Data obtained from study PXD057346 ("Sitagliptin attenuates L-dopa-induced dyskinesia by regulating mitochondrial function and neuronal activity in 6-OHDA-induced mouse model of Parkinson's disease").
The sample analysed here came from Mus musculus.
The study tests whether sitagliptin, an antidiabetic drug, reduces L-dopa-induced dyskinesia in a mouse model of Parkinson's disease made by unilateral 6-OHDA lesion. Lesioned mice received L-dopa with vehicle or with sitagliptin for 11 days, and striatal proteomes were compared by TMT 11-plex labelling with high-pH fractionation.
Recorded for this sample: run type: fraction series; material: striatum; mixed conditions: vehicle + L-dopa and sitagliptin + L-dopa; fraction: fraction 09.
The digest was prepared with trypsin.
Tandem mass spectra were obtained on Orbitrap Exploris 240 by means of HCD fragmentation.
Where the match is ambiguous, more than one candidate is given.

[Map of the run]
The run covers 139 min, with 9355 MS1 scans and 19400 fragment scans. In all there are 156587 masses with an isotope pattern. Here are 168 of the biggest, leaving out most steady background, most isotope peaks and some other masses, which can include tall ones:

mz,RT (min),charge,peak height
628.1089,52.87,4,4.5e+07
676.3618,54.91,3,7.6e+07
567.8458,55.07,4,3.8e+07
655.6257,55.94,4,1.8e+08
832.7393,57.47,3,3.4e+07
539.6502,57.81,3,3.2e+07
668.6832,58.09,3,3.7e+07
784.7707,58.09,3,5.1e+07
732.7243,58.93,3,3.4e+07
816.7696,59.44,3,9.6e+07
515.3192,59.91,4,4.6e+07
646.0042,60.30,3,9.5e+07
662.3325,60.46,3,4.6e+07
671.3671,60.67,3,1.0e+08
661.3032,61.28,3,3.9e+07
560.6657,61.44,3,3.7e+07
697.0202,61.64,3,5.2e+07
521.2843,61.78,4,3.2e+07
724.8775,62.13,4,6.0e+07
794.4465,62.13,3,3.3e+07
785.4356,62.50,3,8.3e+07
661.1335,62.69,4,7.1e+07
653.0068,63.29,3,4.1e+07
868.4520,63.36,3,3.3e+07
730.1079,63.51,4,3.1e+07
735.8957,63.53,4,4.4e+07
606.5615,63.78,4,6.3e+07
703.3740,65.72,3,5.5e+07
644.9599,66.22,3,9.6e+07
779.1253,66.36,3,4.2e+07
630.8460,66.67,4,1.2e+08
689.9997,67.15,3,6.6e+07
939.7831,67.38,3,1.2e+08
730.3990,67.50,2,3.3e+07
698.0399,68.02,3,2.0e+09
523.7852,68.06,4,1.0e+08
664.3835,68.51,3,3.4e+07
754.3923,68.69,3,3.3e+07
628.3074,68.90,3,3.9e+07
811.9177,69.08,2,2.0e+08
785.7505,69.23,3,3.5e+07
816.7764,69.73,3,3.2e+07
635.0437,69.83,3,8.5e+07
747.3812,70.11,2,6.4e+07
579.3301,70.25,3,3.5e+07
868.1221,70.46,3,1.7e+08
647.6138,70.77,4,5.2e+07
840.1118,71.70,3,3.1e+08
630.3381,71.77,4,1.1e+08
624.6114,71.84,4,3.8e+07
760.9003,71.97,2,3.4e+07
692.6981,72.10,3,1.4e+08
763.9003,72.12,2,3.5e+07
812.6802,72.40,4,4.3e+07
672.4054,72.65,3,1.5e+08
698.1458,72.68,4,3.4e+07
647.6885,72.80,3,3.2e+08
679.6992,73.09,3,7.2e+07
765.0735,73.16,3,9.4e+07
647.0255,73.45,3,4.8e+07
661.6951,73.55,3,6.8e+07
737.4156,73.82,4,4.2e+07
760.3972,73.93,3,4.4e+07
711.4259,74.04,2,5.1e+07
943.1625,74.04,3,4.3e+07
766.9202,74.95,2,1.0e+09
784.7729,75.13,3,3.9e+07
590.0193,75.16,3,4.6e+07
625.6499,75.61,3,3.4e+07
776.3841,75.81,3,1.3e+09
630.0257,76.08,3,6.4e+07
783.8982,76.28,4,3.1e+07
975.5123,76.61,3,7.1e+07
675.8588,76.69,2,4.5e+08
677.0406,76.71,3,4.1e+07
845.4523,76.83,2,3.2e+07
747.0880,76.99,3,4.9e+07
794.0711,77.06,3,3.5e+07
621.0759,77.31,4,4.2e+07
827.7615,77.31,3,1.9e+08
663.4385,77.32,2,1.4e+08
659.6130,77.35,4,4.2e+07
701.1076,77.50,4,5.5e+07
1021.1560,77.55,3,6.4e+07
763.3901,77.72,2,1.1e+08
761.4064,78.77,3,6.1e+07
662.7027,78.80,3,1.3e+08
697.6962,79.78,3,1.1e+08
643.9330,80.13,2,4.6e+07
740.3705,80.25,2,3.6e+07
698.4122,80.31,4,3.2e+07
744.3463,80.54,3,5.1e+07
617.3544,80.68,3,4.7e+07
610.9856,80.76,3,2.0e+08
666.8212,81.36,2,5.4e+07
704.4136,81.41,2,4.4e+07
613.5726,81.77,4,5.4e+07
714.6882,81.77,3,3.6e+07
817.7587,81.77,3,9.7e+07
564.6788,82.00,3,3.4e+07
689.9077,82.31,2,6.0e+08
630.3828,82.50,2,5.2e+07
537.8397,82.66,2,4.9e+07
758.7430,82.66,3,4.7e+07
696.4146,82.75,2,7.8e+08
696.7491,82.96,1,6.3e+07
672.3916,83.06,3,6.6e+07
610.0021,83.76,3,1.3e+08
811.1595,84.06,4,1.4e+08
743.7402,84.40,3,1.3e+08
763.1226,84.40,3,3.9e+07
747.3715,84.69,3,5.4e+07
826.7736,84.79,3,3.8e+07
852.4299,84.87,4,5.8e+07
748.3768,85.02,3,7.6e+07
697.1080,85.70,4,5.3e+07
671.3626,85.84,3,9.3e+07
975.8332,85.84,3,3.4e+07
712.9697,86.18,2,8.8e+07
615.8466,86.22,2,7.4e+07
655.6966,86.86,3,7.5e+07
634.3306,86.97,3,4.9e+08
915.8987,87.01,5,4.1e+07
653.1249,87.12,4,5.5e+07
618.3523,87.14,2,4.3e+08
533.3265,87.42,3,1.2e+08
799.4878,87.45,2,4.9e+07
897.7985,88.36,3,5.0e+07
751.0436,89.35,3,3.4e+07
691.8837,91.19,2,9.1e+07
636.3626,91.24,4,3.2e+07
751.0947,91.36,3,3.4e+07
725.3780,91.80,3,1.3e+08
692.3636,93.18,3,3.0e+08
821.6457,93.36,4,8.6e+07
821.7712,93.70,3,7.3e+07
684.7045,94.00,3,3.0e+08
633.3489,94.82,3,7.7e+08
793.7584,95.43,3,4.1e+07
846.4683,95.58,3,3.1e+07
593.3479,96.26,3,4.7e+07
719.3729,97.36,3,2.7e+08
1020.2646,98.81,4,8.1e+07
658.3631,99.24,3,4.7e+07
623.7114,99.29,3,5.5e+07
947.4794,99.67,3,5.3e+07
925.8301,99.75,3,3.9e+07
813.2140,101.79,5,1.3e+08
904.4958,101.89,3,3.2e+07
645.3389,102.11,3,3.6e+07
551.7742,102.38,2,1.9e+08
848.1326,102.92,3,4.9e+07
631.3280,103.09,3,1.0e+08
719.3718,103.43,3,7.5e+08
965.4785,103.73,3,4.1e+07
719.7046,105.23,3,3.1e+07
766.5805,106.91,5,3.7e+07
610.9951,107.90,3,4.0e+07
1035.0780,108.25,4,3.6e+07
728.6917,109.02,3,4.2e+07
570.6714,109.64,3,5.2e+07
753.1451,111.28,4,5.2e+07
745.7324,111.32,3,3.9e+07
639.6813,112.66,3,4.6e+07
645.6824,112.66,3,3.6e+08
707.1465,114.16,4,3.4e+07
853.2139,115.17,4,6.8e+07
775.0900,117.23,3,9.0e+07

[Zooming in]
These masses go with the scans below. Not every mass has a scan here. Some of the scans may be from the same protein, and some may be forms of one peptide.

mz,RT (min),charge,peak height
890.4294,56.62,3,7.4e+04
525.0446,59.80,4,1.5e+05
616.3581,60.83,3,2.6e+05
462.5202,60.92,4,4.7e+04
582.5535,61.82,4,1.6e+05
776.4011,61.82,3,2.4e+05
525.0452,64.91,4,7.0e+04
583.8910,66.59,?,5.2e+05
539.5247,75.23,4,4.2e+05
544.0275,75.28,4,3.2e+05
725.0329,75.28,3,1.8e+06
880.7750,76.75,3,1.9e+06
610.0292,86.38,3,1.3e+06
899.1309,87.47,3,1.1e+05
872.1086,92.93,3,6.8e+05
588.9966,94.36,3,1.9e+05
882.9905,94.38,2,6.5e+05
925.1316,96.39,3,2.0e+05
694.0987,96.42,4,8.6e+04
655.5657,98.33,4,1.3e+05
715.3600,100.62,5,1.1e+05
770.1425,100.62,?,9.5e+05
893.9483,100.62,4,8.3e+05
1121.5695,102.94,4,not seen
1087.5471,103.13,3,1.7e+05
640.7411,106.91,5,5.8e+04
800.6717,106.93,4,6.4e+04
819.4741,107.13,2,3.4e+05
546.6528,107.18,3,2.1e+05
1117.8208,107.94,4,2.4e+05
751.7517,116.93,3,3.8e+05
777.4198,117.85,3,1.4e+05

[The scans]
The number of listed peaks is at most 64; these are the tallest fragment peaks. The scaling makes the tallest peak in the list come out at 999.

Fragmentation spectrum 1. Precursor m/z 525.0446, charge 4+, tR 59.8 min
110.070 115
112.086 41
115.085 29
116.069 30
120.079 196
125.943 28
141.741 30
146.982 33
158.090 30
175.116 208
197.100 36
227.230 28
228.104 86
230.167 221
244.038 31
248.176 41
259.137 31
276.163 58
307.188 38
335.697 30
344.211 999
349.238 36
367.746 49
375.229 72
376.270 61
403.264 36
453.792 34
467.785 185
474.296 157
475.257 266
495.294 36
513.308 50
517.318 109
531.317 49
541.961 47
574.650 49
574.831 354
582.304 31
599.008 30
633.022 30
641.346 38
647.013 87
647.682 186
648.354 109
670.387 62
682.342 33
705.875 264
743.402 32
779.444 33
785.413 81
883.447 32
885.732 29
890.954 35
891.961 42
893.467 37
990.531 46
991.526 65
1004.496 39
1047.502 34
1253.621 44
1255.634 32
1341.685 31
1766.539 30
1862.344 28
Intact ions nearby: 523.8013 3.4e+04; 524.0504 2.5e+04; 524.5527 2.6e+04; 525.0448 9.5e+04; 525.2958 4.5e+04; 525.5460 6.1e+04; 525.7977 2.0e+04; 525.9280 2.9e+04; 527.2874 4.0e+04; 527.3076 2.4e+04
Ranked matches:
- (+229.16)-FK(+229.16)AEVDFDGRVVTR (prob. 0.99)
What each peak is: [(344.211, "y6++"), (574.831, "b6++"), (475.257, "y8++"), (705.875, "b8++"), (230.167, "cleaved tag"), (175.116, "y1"), (120.079, "imm. F"), (467.785, "b4++"), (474.296, "y4"), (517.318, "b5++"), (785.413, "y7-NH3"), (375.229, "y3"), (670.387, "y6-NH3"), (276.163, "y2"), (367.746, "b2++"), (541.961, "b10+++"), (112.086, "imm. R-NH3"), (307.188, "y5-NH3++"), (349.238, "a1"), (403.264, "b3++"), (1047.502, "y9-NH3"), (682.342, "y12++"), (259.137, "y2-NH3"), (582.304, "y10++"), (158.090, "y1-NH3"), (335.697, "y6-NH3++")]

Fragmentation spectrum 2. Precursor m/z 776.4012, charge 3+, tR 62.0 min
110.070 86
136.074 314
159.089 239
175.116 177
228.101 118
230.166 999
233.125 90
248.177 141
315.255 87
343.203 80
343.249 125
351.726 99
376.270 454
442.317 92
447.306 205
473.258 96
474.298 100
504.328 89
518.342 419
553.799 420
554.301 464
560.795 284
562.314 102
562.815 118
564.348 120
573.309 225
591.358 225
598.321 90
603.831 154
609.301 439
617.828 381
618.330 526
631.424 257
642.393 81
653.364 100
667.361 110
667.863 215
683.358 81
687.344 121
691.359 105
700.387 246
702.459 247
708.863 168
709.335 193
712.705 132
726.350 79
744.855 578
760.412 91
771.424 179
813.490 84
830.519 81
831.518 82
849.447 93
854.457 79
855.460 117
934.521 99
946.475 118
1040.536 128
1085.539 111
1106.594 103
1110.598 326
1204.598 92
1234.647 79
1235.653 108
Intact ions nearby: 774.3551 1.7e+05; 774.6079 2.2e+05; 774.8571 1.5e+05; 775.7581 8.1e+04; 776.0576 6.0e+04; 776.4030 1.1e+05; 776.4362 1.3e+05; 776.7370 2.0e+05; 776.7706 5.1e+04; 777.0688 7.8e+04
Ranked matches:
- (+229.16)-IVTC(+57.02)GADRN(+0.98)AYVWSQK(+229.16) (prob. 0.99)
What each peak is: [(230.166, "cleaved tag"), (376.270, "y1"), (609.301, "b9++"), (1110.598, "y7"), (136.074, "imm. Y"), (159.089, "imm. W"), (591.358, "y3"), (343.249, "b1"), (946.475, "b7"), (1085.539, "b8-NH3"), (691.359, "y9++"), (442.317, "b2"), (760.412, "b5"), (504.328, "y2"), (315.255, "a1"), (726.350, "b11++")]

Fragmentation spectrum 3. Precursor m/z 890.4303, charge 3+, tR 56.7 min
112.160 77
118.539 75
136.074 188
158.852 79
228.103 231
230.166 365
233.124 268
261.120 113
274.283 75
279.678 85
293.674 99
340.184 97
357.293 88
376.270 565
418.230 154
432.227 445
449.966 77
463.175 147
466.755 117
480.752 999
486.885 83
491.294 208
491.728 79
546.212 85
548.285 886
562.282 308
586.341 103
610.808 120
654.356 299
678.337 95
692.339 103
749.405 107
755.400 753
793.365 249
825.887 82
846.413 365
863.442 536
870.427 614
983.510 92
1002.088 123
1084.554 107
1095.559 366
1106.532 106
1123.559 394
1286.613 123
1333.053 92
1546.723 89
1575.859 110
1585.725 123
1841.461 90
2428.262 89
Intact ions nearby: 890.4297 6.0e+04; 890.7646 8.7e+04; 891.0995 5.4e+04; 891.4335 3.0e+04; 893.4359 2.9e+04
Ranked matches:
- (+229.16)-AREYNPYPYSDTIN(+0.98)TYDK(+229.16) (prob. 0.99)
What each peak is: [(480.752, "b6++"), (755.400, "y4"), (870.427, "y5"), (376.270, "y1"), (863.442, "b5"), (432.227, "b5++"), (1123.559, "b7"), (1095.559, "a7"), (230.166, "cleaved tag"), (846.413, "b5-NH3"), (562.282, "b7++"), (654.356, "y3"), (233.124, "int PY-CO"), (793.365, "b11++"), (491.294, "y2"), (136.074, "imm. Y"), (463.175, "int PYSD"), (1286.613, "y9"), (1585.725, "b11"), (610.808, "b8++"), (261.120, "int PY"), (749.405, "b4"), (1084.554, "y7"), (1106.532, "b7-NH3"), (692.339, "b9++"), (586.341, "b3"), (293.674, "b3++"), (983.510, "y6"), (1546.723, "y11")]

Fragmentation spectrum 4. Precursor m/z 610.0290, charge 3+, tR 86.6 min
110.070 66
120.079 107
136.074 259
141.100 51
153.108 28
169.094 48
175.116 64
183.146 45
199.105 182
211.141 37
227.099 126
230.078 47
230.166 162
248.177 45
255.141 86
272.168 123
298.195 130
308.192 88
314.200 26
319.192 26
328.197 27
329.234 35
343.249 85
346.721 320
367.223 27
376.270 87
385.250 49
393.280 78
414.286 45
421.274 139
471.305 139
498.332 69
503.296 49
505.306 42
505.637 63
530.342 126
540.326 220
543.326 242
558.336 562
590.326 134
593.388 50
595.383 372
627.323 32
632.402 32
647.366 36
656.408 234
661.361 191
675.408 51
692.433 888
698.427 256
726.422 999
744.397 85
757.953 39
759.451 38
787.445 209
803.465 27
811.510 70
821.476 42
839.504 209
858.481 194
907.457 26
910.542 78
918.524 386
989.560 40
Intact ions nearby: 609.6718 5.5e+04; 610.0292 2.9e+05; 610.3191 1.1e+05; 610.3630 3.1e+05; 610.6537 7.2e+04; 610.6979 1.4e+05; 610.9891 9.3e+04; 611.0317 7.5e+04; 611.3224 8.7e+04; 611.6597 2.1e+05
Ranked matches:
- (+229.16)-LAGSPALAPEPPLIPR (prob. 0.99)
What each peak is: [(726.422, "b6"), (692.433, "y6"), (558.336, "b4"), (918.524, "y8"), (595.383, "y5"), (346.721, "y6++"), (698.427, "a6"), (540.326, "b4-H2O"), (839.504, "b7"), (199.105, "int PE-CO"), (230.166, "cleaved tag"), (421.274, "int PPLI"), (471.305, "b3"), (298.195, "y5++"), (530.342, "a4"), (227.099, "int PE"), (272.168, "y2"), (308.192, "int PPL"), (255.141, "y2-NH3"), (343.249, "b1"), (910.542, "b8"), (811.510, "a7"), (498.332, "y4"), (175.116, "y1"), (141.100, "int PA-CO"), (675.408, "y6-NH3"), (385.250, "y3"), (169.094, "int PA"), (414.286, "b2"), (183.146, "int PL-CO"), (821.476, "y7"), (989.560, "y9"), (211.141, "int PL"), (647.366, "int PEPPLI"), (803.465, "y7-H2O")]

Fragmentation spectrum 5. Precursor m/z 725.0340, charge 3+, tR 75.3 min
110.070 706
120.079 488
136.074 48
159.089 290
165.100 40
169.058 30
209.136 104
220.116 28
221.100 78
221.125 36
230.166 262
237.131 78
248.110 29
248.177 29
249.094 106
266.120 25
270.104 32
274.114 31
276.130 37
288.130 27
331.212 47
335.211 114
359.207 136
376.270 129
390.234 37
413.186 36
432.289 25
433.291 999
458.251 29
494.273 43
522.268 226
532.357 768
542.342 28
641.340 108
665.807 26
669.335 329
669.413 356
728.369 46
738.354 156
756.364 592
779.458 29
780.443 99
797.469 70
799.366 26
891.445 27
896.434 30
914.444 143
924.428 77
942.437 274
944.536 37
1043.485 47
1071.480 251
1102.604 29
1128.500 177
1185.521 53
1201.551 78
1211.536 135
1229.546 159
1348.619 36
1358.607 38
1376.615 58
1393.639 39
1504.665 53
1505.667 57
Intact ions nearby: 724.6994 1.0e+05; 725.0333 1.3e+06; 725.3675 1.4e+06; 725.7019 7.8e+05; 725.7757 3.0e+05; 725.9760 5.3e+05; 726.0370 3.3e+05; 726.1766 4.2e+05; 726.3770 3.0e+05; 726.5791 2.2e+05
Ranked matches:
- (+229.16)-EYFSWEGTFQHVGK(+229.16) (prob. 0.99)
What each peak is: [(433.291, "y2"), (532.357, "y3"), (110.070, "imm. H"), (756.364, "b4"), (120.079, "imm. F"), (669.413, "y4"), (669.335, "b3"), (159.089, "imm. W"), (942.437, "b5"), (230.166, "cleaved tag"), (1071.480, "b6"), (522.268, "b2"), (1128.500, "b7"), (1229.546, "b8"), (738.354, "b4-H2O"), (914.444, "a5"), (359.207, "b1"), (1211.536, "b8-H2O"), (376.270, "y1"), (335.211, "y4++"), (641.340, "a3"), (209.136, "int HV-CO"), (780.443, "y5-NH3"), (1201.551, "a8"), (237.131, "int HV"), (924.428, "b5-H2O"), (797.469, "y5"), (1376.615, "b9"), (1505.667, "b10 isotope"), (1504.665, "b10"), (136.074, "imm. Y"), (1043.485, "a6"), (331.212, "a1"), (728.369, "a4"), (494.273, "a2"), (1358.607, "b9-H2O"), (276.130, "int FQ"), (944.536, "y6"), (1348.619, "a9"), (413.186, "int FQH"), (274.114, "int SW"), (1102.604, "y8"), (266.120, "int QH")]

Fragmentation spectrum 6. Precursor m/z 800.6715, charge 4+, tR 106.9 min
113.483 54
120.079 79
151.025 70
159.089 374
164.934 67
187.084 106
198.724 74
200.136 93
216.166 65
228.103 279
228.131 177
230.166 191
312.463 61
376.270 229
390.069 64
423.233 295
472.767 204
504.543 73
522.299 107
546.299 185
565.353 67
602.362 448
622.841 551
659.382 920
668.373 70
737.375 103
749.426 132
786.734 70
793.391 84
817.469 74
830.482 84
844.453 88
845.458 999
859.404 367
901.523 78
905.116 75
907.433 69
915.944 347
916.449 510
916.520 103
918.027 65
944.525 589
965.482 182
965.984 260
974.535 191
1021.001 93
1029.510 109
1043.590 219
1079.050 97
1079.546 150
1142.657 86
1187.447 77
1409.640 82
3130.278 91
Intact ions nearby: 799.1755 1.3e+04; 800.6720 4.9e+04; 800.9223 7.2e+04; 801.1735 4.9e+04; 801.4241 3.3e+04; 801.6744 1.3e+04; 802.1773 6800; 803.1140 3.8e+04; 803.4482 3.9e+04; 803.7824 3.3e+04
Ranked matches:
- (+229.16)-QSTIWVVVQVLDENDNRPQFPEK(+229.16) (prob. 0.99)
What each peak is: [(845.458, "b5"), (659.382, "b4"), (944.525, "b6"), (622.841, "y8++"), (916.449, "y13++ isotope"), (602.362, "y3"), (159.089, "imm. W"), (859.404, "y12++"), (915.944, "y13++"), (965.984, "y14++ isotope"), (376.270, "y1"), (1043.590, "b7"), (230.166, "cleaved tag"), (974.535, "y6"), (546.299, "b3"), (965.482, "y14++"), (228.131, "int VQ"), (1079.546, "y16++ isotope"), (749.426, "y4"), (1029.510, "y15++"), (737.375, "y10++"), (1079.050, "y16++"), (200.136, "int VQ-CO"), (1021.001, "y15-NH3++"), (1142.657, "b8"), (120.079, "imm. F"), (817.469, "a5"), (907.433, "y13-NH3++")]

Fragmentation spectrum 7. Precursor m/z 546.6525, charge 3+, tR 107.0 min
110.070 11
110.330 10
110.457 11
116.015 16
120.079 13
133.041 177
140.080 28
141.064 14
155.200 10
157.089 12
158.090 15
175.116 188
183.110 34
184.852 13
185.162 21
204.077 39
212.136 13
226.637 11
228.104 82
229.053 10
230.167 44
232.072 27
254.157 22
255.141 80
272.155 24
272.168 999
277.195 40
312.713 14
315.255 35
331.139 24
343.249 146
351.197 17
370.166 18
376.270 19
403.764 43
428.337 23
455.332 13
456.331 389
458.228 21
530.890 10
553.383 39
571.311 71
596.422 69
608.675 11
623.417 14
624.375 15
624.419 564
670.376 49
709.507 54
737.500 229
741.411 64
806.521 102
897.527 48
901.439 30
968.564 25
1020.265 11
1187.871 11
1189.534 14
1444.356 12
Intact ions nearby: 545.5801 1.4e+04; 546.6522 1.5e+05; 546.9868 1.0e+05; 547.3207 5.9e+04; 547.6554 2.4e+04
Ranked matches:
- (+229.16)-LLPALC(+57.02)AVLADPR (prob. 0.99)
What each peak is: [(272.168, "y2"), (624.419, "b4"), (456.331, "b2"), (737.500, "b5"), (175.116, "y1"), (133.041, "imm. C(cam)"), (343.249, "b1"), (255.141, "y2-NH3"), (571.311, "y5"), (596.422, "a4"), (741.411, "y7"), (709.507, "a5"), (670.376, "y6"), (897.527, "b6"), (230.167, "cleaved tag"), (553.383, "b3"), (204.077, "int C(+57.02)A-CO"), (315.255, "a1"), (901.439, "y8"), (232.072, "int C(+57.02)A"), (968.564, "b7"), (331.139, "int C(+57.02)AV"), (428.337, "a2"), (254.157, "y2-H2O"), (458.228, "y4"), (370.166, "y3-NH3"), (158.090, "y1-NH3")]

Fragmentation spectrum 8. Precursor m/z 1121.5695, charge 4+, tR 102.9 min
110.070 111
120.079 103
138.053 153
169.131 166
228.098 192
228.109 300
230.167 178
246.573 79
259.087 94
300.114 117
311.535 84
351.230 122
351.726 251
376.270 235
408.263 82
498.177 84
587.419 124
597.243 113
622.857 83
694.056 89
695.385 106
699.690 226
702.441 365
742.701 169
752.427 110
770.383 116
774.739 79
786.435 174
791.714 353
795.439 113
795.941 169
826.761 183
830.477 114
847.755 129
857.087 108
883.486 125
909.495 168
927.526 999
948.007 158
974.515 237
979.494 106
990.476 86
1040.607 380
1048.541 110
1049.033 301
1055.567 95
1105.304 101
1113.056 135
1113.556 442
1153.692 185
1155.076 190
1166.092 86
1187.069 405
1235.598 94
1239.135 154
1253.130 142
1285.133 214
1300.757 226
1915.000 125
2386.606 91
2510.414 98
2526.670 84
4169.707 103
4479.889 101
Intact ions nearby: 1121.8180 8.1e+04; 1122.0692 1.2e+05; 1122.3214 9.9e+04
Ranked matches:
- (+229.16)-K(+229.16)N(+0.98)SK(+229.16)QTSSSEESDEM(+15.99)PVPDSESVFIIPGSVLLWR (prob. 0.90)
What each peak is: [(927.526, "y8"), (1113.556, "b14++"), (1187.069, "b15++"), (1040.607, "y9"), (702.441, "b2"), (791.714, "b15+++"), (1049.033, "b13++"), (351.726, "b2++"), (1300.757, "y11"), (699.690, "b13+++"), (1285.133, "b17++"), (1153.692, "y10"), (230.167, "cleaved tag"), (742.701, "b14+++"), (948.007, "b11++"), (883.486, "b10++"), (1915.000, "y17"), (587.419, "b1"), (300.114, "int PDS"), (830.477, "y7"), (857.087, "b17+++"), (120.079, "imm. F"), (1235.598, "b16++"), (259.087, "int EE")]

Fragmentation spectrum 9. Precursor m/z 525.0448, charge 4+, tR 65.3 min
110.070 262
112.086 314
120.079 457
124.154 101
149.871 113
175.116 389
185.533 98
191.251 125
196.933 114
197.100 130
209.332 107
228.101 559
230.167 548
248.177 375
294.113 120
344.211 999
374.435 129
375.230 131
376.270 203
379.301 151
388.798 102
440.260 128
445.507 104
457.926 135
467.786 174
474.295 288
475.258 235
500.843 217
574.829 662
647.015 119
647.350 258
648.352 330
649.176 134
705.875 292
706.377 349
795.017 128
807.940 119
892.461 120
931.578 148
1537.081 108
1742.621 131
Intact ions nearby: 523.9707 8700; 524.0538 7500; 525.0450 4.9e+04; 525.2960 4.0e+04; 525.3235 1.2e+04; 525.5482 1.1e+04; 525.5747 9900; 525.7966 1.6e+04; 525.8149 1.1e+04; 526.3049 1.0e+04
Same precursor as scan 1, but 6 min later. Recurring here: that scan's b4++, b6++, b8++, y1, y3, y4, y6++ and y8++.
Ranked matches:
- (+229.16)-FK(+229.16)AEVDFDGRVVTR (prob. 0.90)
What each peak is: [(344.211, "y6++"), (574.829, "b6++"), (230.167, "cleaved tag"), (120.079, "imm. F"), (175.116, "y1"), (706.377, "b8++ isotope"), (112.086, "imm. R-NH3"), (705.875, "b8++"), (474.295, "y4"), (475.258, "y8++"), (467.786, "b4++"), (375.230, "y3")]

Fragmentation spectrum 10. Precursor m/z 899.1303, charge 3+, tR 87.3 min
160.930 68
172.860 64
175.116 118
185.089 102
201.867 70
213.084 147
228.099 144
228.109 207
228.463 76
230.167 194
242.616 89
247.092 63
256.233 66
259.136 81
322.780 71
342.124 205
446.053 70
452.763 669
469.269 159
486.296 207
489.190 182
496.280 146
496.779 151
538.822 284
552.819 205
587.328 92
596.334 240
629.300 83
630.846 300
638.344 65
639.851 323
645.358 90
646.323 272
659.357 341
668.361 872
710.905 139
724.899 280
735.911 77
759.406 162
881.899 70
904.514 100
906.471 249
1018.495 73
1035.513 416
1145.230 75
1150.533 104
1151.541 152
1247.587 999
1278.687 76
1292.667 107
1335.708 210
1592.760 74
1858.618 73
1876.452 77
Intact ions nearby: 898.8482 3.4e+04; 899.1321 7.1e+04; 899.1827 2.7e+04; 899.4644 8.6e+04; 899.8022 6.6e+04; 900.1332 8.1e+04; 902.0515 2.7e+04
Ranked matches:
- (+229.16)-AK(+229.16)MDSLSSGIPDEFIC(+57.02)PITR (prob. 0.99)
What each peak is: [(1247.587, "y10"), (668.361, "b9++"), (452.763, "b4++"), (1035.513, "y8"), (659.357, "b9-H2O++"), (639.851, "b8++"), (630.846, "b8-H2O++"), (724.899, "b10++"), (646.323, "y5"), (906.471, "y7"), (596.334, "b7++"), (1335.708, "b9"), (486.296, "y4"), (342.124, "int PDE"), (552.819, "b6++"), (230.167, "cleaved tag"), (489.190, "int PDEF"), (759.406, "y6"), (469.269, "y4-NH3"), (496.779, "b5++ isotope"), (213.084, "int PD"), (496.280, "b5++"), (175.116, "y1"), (1150.533, "y9"), (185.089, "int PD-CO"), (904.514, "b4"), (587.328, "b7-H2O++"), (629.300, "y5-NH3"), (259.136, "y2-NH3"), (1278.687, "b8"), (1018.495, "y8-NH3")]

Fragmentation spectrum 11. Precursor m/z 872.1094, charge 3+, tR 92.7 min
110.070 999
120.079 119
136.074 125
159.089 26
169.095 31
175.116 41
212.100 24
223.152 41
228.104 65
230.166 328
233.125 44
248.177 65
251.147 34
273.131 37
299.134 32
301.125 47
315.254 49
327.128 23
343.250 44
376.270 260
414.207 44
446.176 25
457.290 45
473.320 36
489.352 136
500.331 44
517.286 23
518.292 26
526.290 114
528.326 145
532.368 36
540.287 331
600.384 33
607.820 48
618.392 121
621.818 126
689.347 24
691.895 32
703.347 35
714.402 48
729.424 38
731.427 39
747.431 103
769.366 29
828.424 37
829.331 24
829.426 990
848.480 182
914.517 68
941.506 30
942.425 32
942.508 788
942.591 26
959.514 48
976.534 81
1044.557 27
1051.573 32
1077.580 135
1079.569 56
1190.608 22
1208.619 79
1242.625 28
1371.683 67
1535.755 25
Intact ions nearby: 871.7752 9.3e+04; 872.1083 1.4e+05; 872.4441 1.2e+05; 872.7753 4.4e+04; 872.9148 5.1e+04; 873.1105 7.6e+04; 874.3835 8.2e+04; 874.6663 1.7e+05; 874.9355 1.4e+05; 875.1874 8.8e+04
Ranked matches:
- (+229.16)-INAWDLHYYMTQTEELK(+229.16) as its M+1 isotope (prob. 0.99)
What each peak is: [(110.070, "imm. H"), (829.426, "b5"), (942.508, "b6"), (540.287, "b7++"), (230.166, "cleaved tag"), (376.270, "y1"), (848.480, "y5"), (528.326, "b3"), (489.352, "y2"), (1077.580, "y7"), (621.818, "b8++"), (136.074, "imm. Y"), (618.392, "y3"), (747.431, "y4"), (976.534, "y6"), (1208.619, "y8"), (914.517, "a6"), (1371.683, "y9"), (1079.569, "b7"), (315.254, "a1"), (959.514, "y6-NH3"), (714.402, "b4"), (301.125, "int HY"), (457.290, "b2"), (343.250, "b1"), (414.207, "int LHY"), (500.331, "a3"), (223.152, "int LH-CO"), (729.424, "y4-H2O"), (273.131, "int HY-CO"), (703.347, "b9++"), (251.147, "int LH"), (600.384, "y3-H2O"), (299.134, "int YY-CO"), (1051.573, "a7"), (1242.625, "b8"), (159.089, "imm. W"), (327.128, "int YY"), (1190.608, "y8-H2O")]

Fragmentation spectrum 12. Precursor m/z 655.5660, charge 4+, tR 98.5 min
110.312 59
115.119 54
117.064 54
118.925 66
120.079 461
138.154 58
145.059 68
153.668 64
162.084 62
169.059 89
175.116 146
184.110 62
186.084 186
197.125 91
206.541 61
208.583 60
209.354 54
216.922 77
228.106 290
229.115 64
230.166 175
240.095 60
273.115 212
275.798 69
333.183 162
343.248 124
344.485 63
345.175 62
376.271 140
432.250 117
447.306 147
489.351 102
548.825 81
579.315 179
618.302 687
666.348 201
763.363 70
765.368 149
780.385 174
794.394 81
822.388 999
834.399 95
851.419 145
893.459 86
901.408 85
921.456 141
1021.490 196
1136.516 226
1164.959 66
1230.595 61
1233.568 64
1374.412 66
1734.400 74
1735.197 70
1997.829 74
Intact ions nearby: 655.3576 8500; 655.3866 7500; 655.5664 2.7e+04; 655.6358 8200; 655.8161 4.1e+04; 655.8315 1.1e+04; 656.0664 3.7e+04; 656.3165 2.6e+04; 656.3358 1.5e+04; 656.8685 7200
Ranked matches:
- (+229.16)-LC(+57.02)DFGVSGQLIDSM(+15.99)ANSFVGTR (prob. 0.99)
What each peak is: [(822.388, "b5"), (618.302, "b3"), (120.079, "imm. F"), (1136.516, "y11-CH4SO"), (273.115, "int SGQ"), (666.348, "y6"), (1021.490, "y10-CH4SO"), (186.084, "int GQ"), (579.315, "y5"), (230.166, "cleaved tag"), (780.385, "y7"), (333.183, "y3"), (765.368, "b4"), (175.116, "y1"), (851.419, "y8"), (921.456, "b6"), (343.248, "b1"), (432.250, "y4"), (834.399, "y8-NH3"), (893.459, "a6"), (794.394, "a5"), (763.363, "y7-NH3"), (145.059, "int SG"), (229.115, "int ID"), (117.064, "int SG-CO")]

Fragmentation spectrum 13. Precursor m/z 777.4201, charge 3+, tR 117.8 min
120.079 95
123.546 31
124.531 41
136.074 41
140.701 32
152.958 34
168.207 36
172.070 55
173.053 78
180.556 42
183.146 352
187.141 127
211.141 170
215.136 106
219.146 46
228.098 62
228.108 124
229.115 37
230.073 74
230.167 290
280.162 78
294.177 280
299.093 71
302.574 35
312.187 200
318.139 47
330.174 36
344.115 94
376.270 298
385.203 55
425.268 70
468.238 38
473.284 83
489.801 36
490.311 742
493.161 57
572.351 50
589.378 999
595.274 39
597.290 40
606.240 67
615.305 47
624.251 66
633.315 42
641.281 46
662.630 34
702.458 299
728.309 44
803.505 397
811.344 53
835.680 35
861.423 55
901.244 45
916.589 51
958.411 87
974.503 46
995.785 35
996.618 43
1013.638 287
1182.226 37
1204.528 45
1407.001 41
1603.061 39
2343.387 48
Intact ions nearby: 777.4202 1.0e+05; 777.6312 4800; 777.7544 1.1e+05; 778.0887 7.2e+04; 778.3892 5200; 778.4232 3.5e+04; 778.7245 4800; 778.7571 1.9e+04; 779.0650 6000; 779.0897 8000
Ranked matches:
- DGGNPSLSTFVELPITIVNK(+229.16) (prob. 0.99)
What each peak is: [(589.378, "y3"), (490.311, "y2"), (803.505, "y5"), (183.146, "int LP-CO"), (702.458, "y4"), (376.270, "y1"), (230.167, "cleaved tag"), (1013.638, "y7"), (294.177, "int PIT-H2O"), (312.187, "int PIT"), (211.141, "int LP"), (187.141, "int IT-CO"), (215.136, "int IT"), (120.079, "imm. F"), (344.115, "b4"), (958.411, "b10-H2O"), (473.284, "y2-NH3"), (173.053, "b2"), (230.073, "b3"), (425.268, "int LPIT"), (624.251, "b7-NH3"), (385.203, "int PSLS"), (172.070, "int GN"), (811.344, "b9-H2O"), (916.589, "y6"), (572.351, "y3-NH3"), (641.281, "b7"), (1204.528, "b12"), (728.309, "b8"), (996.618, "y7-NH3"), (633.315, "int PSLSTF"), (229.115, "int VE")]

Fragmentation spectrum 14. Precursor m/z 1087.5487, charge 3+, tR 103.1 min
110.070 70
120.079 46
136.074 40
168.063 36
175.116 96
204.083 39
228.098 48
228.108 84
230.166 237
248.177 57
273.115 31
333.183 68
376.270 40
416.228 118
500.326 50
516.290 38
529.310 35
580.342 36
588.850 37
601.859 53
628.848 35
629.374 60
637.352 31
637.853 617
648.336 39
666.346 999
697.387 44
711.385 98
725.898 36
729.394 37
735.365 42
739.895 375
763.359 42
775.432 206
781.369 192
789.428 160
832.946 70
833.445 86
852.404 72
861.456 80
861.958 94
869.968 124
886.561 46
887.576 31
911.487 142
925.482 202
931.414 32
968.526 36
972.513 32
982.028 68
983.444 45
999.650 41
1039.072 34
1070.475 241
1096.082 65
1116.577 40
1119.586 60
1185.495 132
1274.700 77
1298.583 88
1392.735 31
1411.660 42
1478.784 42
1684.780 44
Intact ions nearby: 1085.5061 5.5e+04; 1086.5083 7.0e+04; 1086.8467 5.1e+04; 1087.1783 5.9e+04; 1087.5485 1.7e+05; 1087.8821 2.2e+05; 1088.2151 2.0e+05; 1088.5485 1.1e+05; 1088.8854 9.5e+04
Against scan 12, this peptide measures about 641.39 Da heavier. Recurring here: scan 12's y1, y3 and y6.
Ranked matches:
- (+229.16)-GEIK(+229.16)LC(+57.02)DFGVSGQLIDSMAN(+0.98)SFVGTR (prob. 0.99)
What each peak is: [(666.346, "y6"), (637.853, "b7++"), (739.895, "b9++"), (1070.475, "y10"), (230.166, "cleaved tag"), (925.482, "b13++"), (781.369, "y7"), (789.428, "b10++"), (1185.495, "y11"), (416.228, "b2"), (711.385, "b8++"), (175.116, "y1"), (861.958, "b12++ isotope"), (1298.583, "y12"), (833.445, "b11++ isotope"), (861.456, "b12++"), (1274.700, "b7"), (852.404, "y8"), (832.946, "b11++"), (982.028, "b14++"), (333.183, "y3"), (1096.082, "b16++"), (500.326, "b5++"), (886.561, "b4"), (120.079, "imm. F"), (983.444, "y9"), (1478.784, "b9"), (1411.660, "y13"), (763.359, "y7-H2O"), (999.650, "b5"), (648.336, "y6-H2O"), (580.342, "b6++"), (628.848, "b7-H2O++"), (529.310, "b3"), (273.115, "int SGQ")]

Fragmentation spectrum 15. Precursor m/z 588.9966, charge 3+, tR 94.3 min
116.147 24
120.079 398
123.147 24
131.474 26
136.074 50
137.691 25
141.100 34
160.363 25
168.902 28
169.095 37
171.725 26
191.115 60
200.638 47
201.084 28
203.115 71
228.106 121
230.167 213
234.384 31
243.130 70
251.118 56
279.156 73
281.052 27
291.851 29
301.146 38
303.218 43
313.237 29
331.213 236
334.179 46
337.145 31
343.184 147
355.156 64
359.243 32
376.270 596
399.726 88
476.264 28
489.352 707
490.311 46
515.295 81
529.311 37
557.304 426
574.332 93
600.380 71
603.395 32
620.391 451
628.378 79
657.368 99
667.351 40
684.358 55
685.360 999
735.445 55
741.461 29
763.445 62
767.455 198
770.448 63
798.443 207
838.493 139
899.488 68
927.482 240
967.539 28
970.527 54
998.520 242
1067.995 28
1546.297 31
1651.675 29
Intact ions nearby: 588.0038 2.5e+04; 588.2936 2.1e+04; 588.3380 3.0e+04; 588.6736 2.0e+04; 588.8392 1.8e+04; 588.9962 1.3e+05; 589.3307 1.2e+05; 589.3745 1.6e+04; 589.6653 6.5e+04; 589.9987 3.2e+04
Ranked matches:
- (+229.16)-TPEQLEAFMLK(+229.16) (prob. 0.99)
What each peak is: [(685.360, "b4"), (489.352, "y2"), (376.270, "y1"), (620.391, "y3"), (557.304, "b3"), (120.079, "imm. F"), (998.520, "b7"), (927.482, "b6"), (331.213, "b1"), (230.167, "cleaved tag"), (798.443, "b5"), (767.455, "y4"), (838.493, "y5"), (657.368, "a4"), (243.130, "int LE"), (899.488, "a6"), (355.156, "int PEQ"), (770.448, "a5"), (970.527, "a7"), (303.218, "a1"), (667.351, "b4-H2O"), (529.311, "a3"), (359.243, "y1-NH3"), (337.145, "int PEQ-H2O"), (967.539, "y6"), (201.084, "int EA")]

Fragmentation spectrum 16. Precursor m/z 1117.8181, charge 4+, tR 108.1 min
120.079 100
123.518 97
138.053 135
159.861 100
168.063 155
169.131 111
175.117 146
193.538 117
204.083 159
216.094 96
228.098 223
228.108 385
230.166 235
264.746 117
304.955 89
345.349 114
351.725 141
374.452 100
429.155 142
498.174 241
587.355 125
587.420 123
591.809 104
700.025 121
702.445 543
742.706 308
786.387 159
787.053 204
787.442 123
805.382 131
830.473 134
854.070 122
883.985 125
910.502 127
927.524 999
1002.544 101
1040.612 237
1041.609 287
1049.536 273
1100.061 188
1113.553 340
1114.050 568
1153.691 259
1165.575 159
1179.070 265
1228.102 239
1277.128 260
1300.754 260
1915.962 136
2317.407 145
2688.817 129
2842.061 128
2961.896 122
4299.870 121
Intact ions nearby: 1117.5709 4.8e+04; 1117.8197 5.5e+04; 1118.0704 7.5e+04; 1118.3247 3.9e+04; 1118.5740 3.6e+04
Ranked matches:
- (+229.16)-K(+229.16)N(+0.98)SK(+229.16)QTSSSEESDEMPVPDSESVFIIPGSVLLWR as its M+1 isotope (prob. 0.45)
- (+229.16)-K(+229.16)N(+0.98)SK(+229.16)Q(+0.98)TSSSEESDEMPVPDSESVFIIPGSVLLWR (prob. 0.45)
The 1 Da shift has two readings: isotope or deamidation.
What each peak is for the leading candidate: [(927.524, "y8"), (1114.050, "b14++ isotope"), (702.445, "b2"), (1113.553, "b14++"), (742.706, "b14+++"), (1041.609, "y9 isotope"), (1179.070, "b15++"), (1300.754, "y11"), (1277.128, "b17++"), (1153.691, "y10"), (1040.612, "y9"), (230.166, "cleaved tag"), (786.387, "b15+++"), (175.117, "y1"), (429.155, "int PDSE"), (351.725, "b2++"), (830.473, "y7"), (910.502, "y8-NH3"), (587.355, "y4"), (587.420, "b1"), (120.079, "imm. F")]

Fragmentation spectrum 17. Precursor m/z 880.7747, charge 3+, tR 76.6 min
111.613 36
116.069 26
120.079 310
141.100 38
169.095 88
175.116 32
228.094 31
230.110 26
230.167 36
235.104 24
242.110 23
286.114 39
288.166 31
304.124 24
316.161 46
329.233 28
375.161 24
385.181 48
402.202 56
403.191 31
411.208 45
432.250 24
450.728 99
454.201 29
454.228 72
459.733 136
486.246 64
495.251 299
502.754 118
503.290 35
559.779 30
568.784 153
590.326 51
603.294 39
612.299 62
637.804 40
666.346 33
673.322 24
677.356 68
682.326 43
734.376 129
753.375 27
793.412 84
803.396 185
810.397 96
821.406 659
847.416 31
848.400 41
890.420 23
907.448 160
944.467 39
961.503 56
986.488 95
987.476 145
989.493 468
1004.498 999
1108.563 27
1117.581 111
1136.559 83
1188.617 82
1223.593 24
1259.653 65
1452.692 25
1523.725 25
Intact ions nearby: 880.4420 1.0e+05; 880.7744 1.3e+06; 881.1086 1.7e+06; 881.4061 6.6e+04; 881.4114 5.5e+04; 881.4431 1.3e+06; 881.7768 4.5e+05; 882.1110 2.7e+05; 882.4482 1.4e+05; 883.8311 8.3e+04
Ranked matches:
- (+229.16)-VSSSSGSPAFSSAAALPPGSYASLGR (prob. 0.99)
What each peak is: [(1004.498, "y10"), (821.406, "b7"), (989.493, "b9"), (120.079, "imm. F"), (803.396, "b7-H2O"), (907.448, "y9"), (987.476, "y10-NH3"), (734.376, "b6"), (502.754, "y10++"), (1117.581, "y11"), (810.397, "y8"), (986.488, "y10-H2O"), (169.095, "int PA"), (793.412, "a7"), (1136.559, "b10"), (1188.617, "y12"), (454.228, "y9++"), (677.356, "b5"), (1259.653, "y13"), (961.503, "a9"), (590.326, "b4"), (316.161, "int PAF"), (141.100, "int PA-CO"), (230.167, "cleaved tag"), (503.290, "y5"), (666.346, "y6"), (175.116, "y1"), (403.191, "int SPAF"), (329.233, "b1"), (1108.563, "a10"), (753.375, "y7"), (230.110, "int SAA"), (1523.725, "b15"), (1452.692, "b14"), (235.104, "int FS"), (432.250, "y4"), (1223.593, "b11"), (890.420, "y9-NH3"), (242.110, "int GSP")]

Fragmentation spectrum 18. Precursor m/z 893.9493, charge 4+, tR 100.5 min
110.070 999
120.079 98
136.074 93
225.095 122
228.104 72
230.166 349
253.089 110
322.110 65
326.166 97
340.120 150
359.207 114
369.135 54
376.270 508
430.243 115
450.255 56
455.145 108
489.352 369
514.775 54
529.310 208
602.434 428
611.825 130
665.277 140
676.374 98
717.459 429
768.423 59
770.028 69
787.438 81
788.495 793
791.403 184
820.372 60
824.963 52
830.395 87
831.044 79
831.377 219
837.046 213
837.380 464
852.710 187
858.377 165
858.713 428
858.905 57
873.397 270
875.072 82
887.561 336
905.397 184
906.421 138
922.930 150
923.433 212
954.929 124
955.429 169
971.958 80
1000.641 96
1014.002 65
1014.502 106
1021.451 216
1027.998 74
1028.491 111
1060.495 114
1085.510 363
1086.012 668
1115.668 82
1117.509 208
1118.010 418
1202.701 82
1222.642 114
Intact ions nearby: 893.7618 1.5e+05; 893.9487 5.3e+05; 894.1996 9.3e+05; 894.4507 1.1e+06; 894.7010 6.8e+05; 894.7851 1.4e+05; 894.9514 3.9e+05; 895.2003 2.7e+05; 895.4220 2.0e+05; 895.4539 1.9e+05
Ranked matches:
- (+229.16)-EAVFDDDM(+15.99)EQLRDVPIDHSDLVADLLK(+229.16) (prob. 0.99)
What each peak is: [(110.070, "imm. H"), (788.495, "y5"), (376.270, "y1"), (717.459, "y4"), (602.434, "y3"), (858.713, "b20+++ isotope"), (1118.010, "b17++ isotope"), (489.352, "y2"), (230.166, "cleaved tag"), (887.561, "y6"), (1021.451, "b7"), (1117.509, "b17++"), (529.310, "b3"), (905.397, "b13++"), (791.403, "b5"), (955.429, "b14++ isotope"), (858.377, "b20+++"), (340.120, "int DHS"), (665.277, "int PIDHSD"), (906.421, "b6"), (954.929, "b14++"), (225.095, "int HS"), (430.243, "b2"), (359.207, "b1"), (253.089, "int DH"), (455.145, "int DHSD"), (676.374, "b4"), (120.079, "imm. F"), (326.166, "int PID"), (1000.641, "y7"), (1115.668, "y8"), (1202.701, "y9"), (322.110, "int DHS-H2O")]

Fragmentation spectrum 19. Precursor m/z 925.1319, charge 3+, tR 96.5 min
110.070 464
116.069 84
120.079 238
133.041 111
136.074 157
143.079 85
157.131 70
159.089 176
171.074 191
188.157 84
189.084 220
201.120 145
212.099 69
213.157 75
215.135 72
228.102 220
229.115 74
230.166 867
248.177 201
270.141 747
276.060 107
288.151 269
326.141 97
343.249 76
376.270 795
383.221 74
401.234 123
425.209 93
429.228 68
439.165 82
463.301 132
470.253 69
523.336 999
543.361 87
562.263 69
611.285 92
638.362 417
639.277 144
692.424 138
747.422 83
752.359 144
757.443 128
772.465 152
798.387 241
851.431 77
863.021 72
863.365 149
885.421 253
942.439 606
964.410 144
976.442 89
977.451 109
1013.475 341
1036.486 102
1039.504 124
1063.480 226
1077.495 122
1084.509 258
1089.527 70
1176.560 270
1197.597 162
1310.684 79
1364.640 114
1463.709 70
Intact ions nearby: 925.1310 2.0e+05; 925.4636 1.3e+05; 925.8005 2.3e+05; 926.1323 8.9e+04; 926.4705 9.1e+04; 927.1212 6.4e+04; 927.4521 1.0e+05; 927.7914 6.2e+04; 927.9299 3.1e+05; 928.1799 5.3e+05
Ranked matches:
- STVLSLDWHPNNVLLAAGSC(+57.02)DFK(+229.16) (prob. 0.99)
What each peak is: [(523.336, "y2"), (230.166, "cleaved tag"), (376.270, "y1"), (270.141, "b3-H2O"), (942.439, "y6"), (110.070, "imm. H"), (638.362, "y3"), (1013.475, "y7"), (288.151, "b3"), (1084.509, "y8"), (885.421, "y5"), (798.387, "y4"), (120.079, "imm. F"), (189.084, "b2"), (171.074, "b2-H2O"), (159.089, "imm. W"), (1197.597, "y9"), (201.120, "int TV"), (1039.504, "b9"), (401.234, "b4"), (1364.640, "b12"), (133.041, "imm. C(cam)"), (276.060, "int C(+57.02)D"), (326.141, "int PNN"), (425.209, "int PNNV"), (143.079, "int AA"), (439.165, "int DWH"), (1310.684, "y10"), (213.157, "int VL"), (383.221, "b4-H2O"), (229.115, "int LD"), (1463.709, "b13"), (470.253, "b5-H2O"), (212.099, "int PN"), (429.228, "int LSLD")]

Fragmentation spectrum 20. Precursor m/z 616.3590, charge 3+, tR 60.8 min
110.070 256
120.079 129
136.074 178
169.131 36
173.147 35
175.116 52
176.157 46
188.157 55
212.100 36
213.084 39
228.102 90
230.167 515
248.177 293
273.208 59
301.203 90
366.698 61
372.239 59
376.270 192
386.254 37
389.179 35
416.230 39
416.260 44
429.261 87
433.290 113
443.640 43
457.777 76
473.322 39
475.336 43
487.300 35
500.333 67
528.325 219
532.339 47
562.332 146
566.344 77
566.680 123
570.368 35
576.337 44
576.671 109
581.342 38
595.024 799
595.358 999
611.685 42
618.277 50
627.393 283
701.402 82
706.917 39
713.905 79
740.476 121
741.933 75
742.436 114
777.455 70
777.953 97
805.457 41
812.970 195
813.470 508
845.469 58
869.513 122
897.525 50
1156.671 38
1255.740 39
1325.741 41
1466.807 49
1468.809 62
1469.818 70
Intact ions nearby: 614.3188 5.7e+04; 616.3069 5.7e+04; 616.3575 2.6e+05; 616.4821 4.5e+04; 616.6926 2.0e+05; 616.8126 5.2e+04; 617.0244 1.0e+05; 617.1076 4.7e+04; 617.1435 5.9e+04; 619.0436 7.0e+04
Ranked matches:
- (+229.16)-AAGVVLEM(+15.99)IREGK(+229.16) (prob. 0.99)
What each peak is: [(595.358, "prec-CH4SO+++ isotope"), (595.024, "prec-CH4SO+++"), (230.167, "cleaved tag"), (627.393, "b5"), (528.325, "b4"), (376.270, "y1"), (562.332, "y3"), (869.513, "b7"), (740.476, "b6"), (433.290, "y2"), (301.203, "b1"), (429.261, "b3"), (701.402, "y4-NH3"), (500.333, "a4"), (372.239, "b2"), (273.208, "a1"), (416.260, "y5++"), (1255.740, "y9-CH4SO"), (1156.671, "y8-CH4SO")]

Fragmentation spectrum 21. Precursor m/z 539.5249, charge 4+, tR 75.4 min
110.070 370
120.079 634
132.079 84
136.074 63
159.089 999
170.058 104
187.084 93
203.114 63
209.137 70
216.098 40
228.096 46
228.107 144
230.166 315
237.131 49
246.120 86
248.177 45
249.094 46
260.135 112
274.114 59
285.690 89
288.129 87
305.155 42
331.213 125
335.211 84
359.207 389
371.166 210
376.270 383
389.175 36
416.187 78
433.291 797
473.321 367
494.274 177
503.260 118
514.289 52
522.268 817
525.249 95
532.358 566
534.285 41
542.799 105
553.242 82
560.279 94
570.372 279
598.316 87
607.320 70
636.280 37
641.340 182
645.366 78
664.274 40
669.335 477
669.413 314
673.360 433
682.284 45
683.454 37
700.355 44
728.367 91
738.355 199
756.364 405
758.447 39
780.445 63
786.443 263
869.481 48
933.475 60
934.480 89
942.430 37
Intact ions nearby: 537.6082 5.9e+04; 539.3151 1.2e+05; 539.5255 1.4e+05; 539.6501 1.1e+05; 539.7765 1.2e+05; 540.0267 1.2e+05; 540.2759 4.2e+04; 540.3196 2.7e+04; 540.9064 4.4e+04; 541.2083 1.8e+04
Against scan 5, the neutral mass is about 18.01 Da lighter. The peaks in common include scan 5's b2, b3, b4, y1, y2, y3, y4 and y4++.
Ranked matches:
- (+229.16)-EYFSWEGT(-18.01)FQHVGK(+229.16) (prob. 0.85)
What each peak is: [(159.089, "imm. W"), (522.268, "b2"), (433.291, "y2"), (120.079, "imm. F"), (532.358, "y3"), (669.335, "b3"), (756.364, "b4"), (359.207, "b1"), (376.270, "y1"), (110.070, "imm. H"), (230.166, "cleaved tag"), (669.413, "y4"), (738.355, "b4-H2O"), (641.340, "a3"), (494.274, "a2"), (331.213, "a1"), (542.799, "y8++"), (728.367, "a4"), (598.316, "y9-H2O++"), (288.129, "int GT(-18.01)F"), (246.120, "int SW-CO"), (335.211, "y4++"), (416.187, "int GT(-18.01)FQ"), (607.320, "y9++"), (209.137, "int HV-CO"), (780.445, "y5-NH3"), (136.074, "imm. Y"), (274.114, "int SW"), (514.289, "y7++"), (237.131, "int HV"), (700.355, "y10++"), (534.285, "y8-NH3++")]

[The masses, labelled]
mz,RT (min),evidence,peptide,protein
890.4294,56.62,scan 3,(+229.16)-AREYNPYPYSDTIN(+0.98)TYDK(+229.16),Clasp1
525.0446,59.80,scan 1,(+229.16)-FK(+229.16)AEVDFDGRVVTR,Slc30a9
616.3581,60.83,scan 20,(+229.16)-AAGVVLEM(+15.99)IREGK(+229.16),Ruvbl2
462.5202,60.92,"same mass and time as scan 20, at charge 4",(+229.16)-AAGVVLEM(+15.99)IREGK(+229.16),Ruvbl2
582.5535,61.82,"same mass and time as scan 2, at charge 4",(+229.16)-IVTC(+57.02)GADRN(+0.98)AYVWSQK(+229.16),Arpc1a
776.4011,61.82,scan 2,(+229.16)-IVTC(+57.02)GADRN(+0.98)AYVWSQK(+229.16),Arpc1a
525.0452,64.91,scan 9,(+229.16)-FK(+229.16)AEVDFDGRVVTR,Slc30a9
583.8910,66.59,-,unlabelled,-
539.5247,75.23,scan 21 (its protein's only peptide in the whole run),(+229.16)-EYFSWEGT(-18.01)FQHVGK(+229.16),Eef1g (rests on one peptide)
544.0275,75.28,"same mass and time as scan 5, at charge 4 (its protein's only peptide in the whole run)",(+229.16)-EYFSWEGTFQHVGK(+229.16),Eef1g (rests on one peptide)
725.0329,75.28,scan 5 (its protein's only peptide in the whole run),(+229.16)-EYFSWEGTFQHVGK(+229.16),Eef1g (rests on one peptide)
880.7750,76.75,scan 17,(+229.16)-VSSSSGSPAFSSAAALPPGSYASLGR,Clasp1
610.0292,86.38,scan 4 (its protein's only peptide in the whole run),(+229.16)-LAGSPALAPEPPLIPR,Wdr81 (rests on one peptide)
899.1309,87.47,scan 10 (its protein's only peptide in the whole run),(+229.16)-AK(+229.16)MDSLSSGIPDEFIC(+57.02)PITR,Wdsub1 (rests on one peptide)
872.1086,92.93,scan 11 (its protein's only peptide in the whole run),(+229.16)-INAWDLHYYMTQTEELK(+229.16) as its M+1 isotope,Nln (rests on one peptide)
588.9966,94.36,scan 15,(+229.16)-TPEQLEAFMLK(+229.16),Slc30a9
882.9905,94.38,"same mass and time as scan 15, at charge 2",(+229.16)-TPEQLEAFMLK(+229.16),Slc30a9
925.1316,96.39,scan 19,STVLSLDWHPNNVLLAAGSC(+57.02)DFK(+229.16),Arpc1a (or a close relative)
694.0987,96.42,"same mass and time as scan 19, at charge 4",STVLSLDWHPNNVLLAAGSC(+57.02)DFK(+229.16),Arpc1a (or a close relative)
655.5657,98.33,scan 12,(+229.16)-LC(+57.02)DFGVSGQLIDSM(+15.99)ANSFVGTR,Map2k1 (or a close relative)
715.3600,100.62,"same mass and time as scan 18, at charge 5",(+229.16)-EAVFDDDM(+15.99)EQLRDVPIDHSDLVADLLK(+229.16),Clasp1
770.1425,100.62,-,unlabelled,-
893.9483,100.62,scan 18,(+229.16)-EAVFDDDM(+15.99)EQLRDVPIDHSDLVADLLK(+229.16),Clasp1
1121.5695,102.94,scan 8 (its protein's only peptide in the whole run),(+229.16)-K(+229.16)N(+0.98)SK(+229.16)QTSSSEESDEM(+15.99)PVPDSESVFIIPGSVLLWR,Osbpl1a (rests on one peptide)
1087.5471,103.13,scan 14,(+229.16)-GEIK(+229.16)LC(+57.02)DFGVSGQLIDSMAN(+0.98)SFVGTR,Map2k1 (or a close relative)
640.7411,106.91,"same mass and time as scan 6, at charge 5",(+229.16)-QSTIWVVVQVLDENDNRPQFPEK(+229.16),Fat3
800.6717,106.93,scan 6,(+229.16)-QSTIWVVVQVLDENDNRPQFPEK(+229.16),Fat3
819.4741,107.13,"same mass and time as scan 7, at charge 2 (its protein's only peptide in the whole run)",(+229.16)-LLPALC(+57.02)AVLADPR,Brat1 (rests on one peptide)
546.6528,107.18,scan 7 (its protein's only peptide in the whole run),(+229.16)-LLPALC(+57.02)AVLADPR,Brat1 (rests on one peptide)
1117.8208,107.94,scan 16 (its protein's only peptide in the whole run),(+229.16)-K(+229.16)N(+0.98)SK(+229.16)QTSSSEESDEMPVPDSESVFIIPGSVLLWR as its M+1 isotope (uncertain),Osbpl1a (rests on one peptide)
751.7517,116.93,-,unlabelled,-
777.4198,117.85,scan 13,DGGNPSLSTFVELPITIVNK(+229.16),Fat3

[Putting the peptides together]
- Scans 1, 9 and 15: 2 peptides of Proton-coupled zinc antiporter SLC30A9, mitochondrial (Slc30a9, Q5IRJ6). These scans cover residues 489-502 and 522-532 of its 567 residues.
- Scans 2 and 19: 2 peptides of Actin-related protein 2/3 complex subunit 1A (Arpc1a, Q9R0Q6). These scans cover residues 67-82 and 143-165 of its 370 residues. 1 of the peptides could also come from a close relative.
- Scans 3, 17 and 18: 3 peptides of CLIP-associating protein 1 (Clasp1, Q80TV8). These scans cover residues 614-639, 1258-1275 and 1280-1306 of its 1535 residues.
- Scans 6 and 13: 2 peptides of Protocadherin Fat 3 (Fat3, Q8BNA6). These scans cover residues 1234-1256 and 2161-2180 of its 4555 residues.
- Scans 12 and 14: 2 peptides of Dual specificity mitogen-activated protein kinase kinase 1 (Map2k1, P31938). These scans cover residues 202-227 of its 393 residues. Each could also come from a close relative.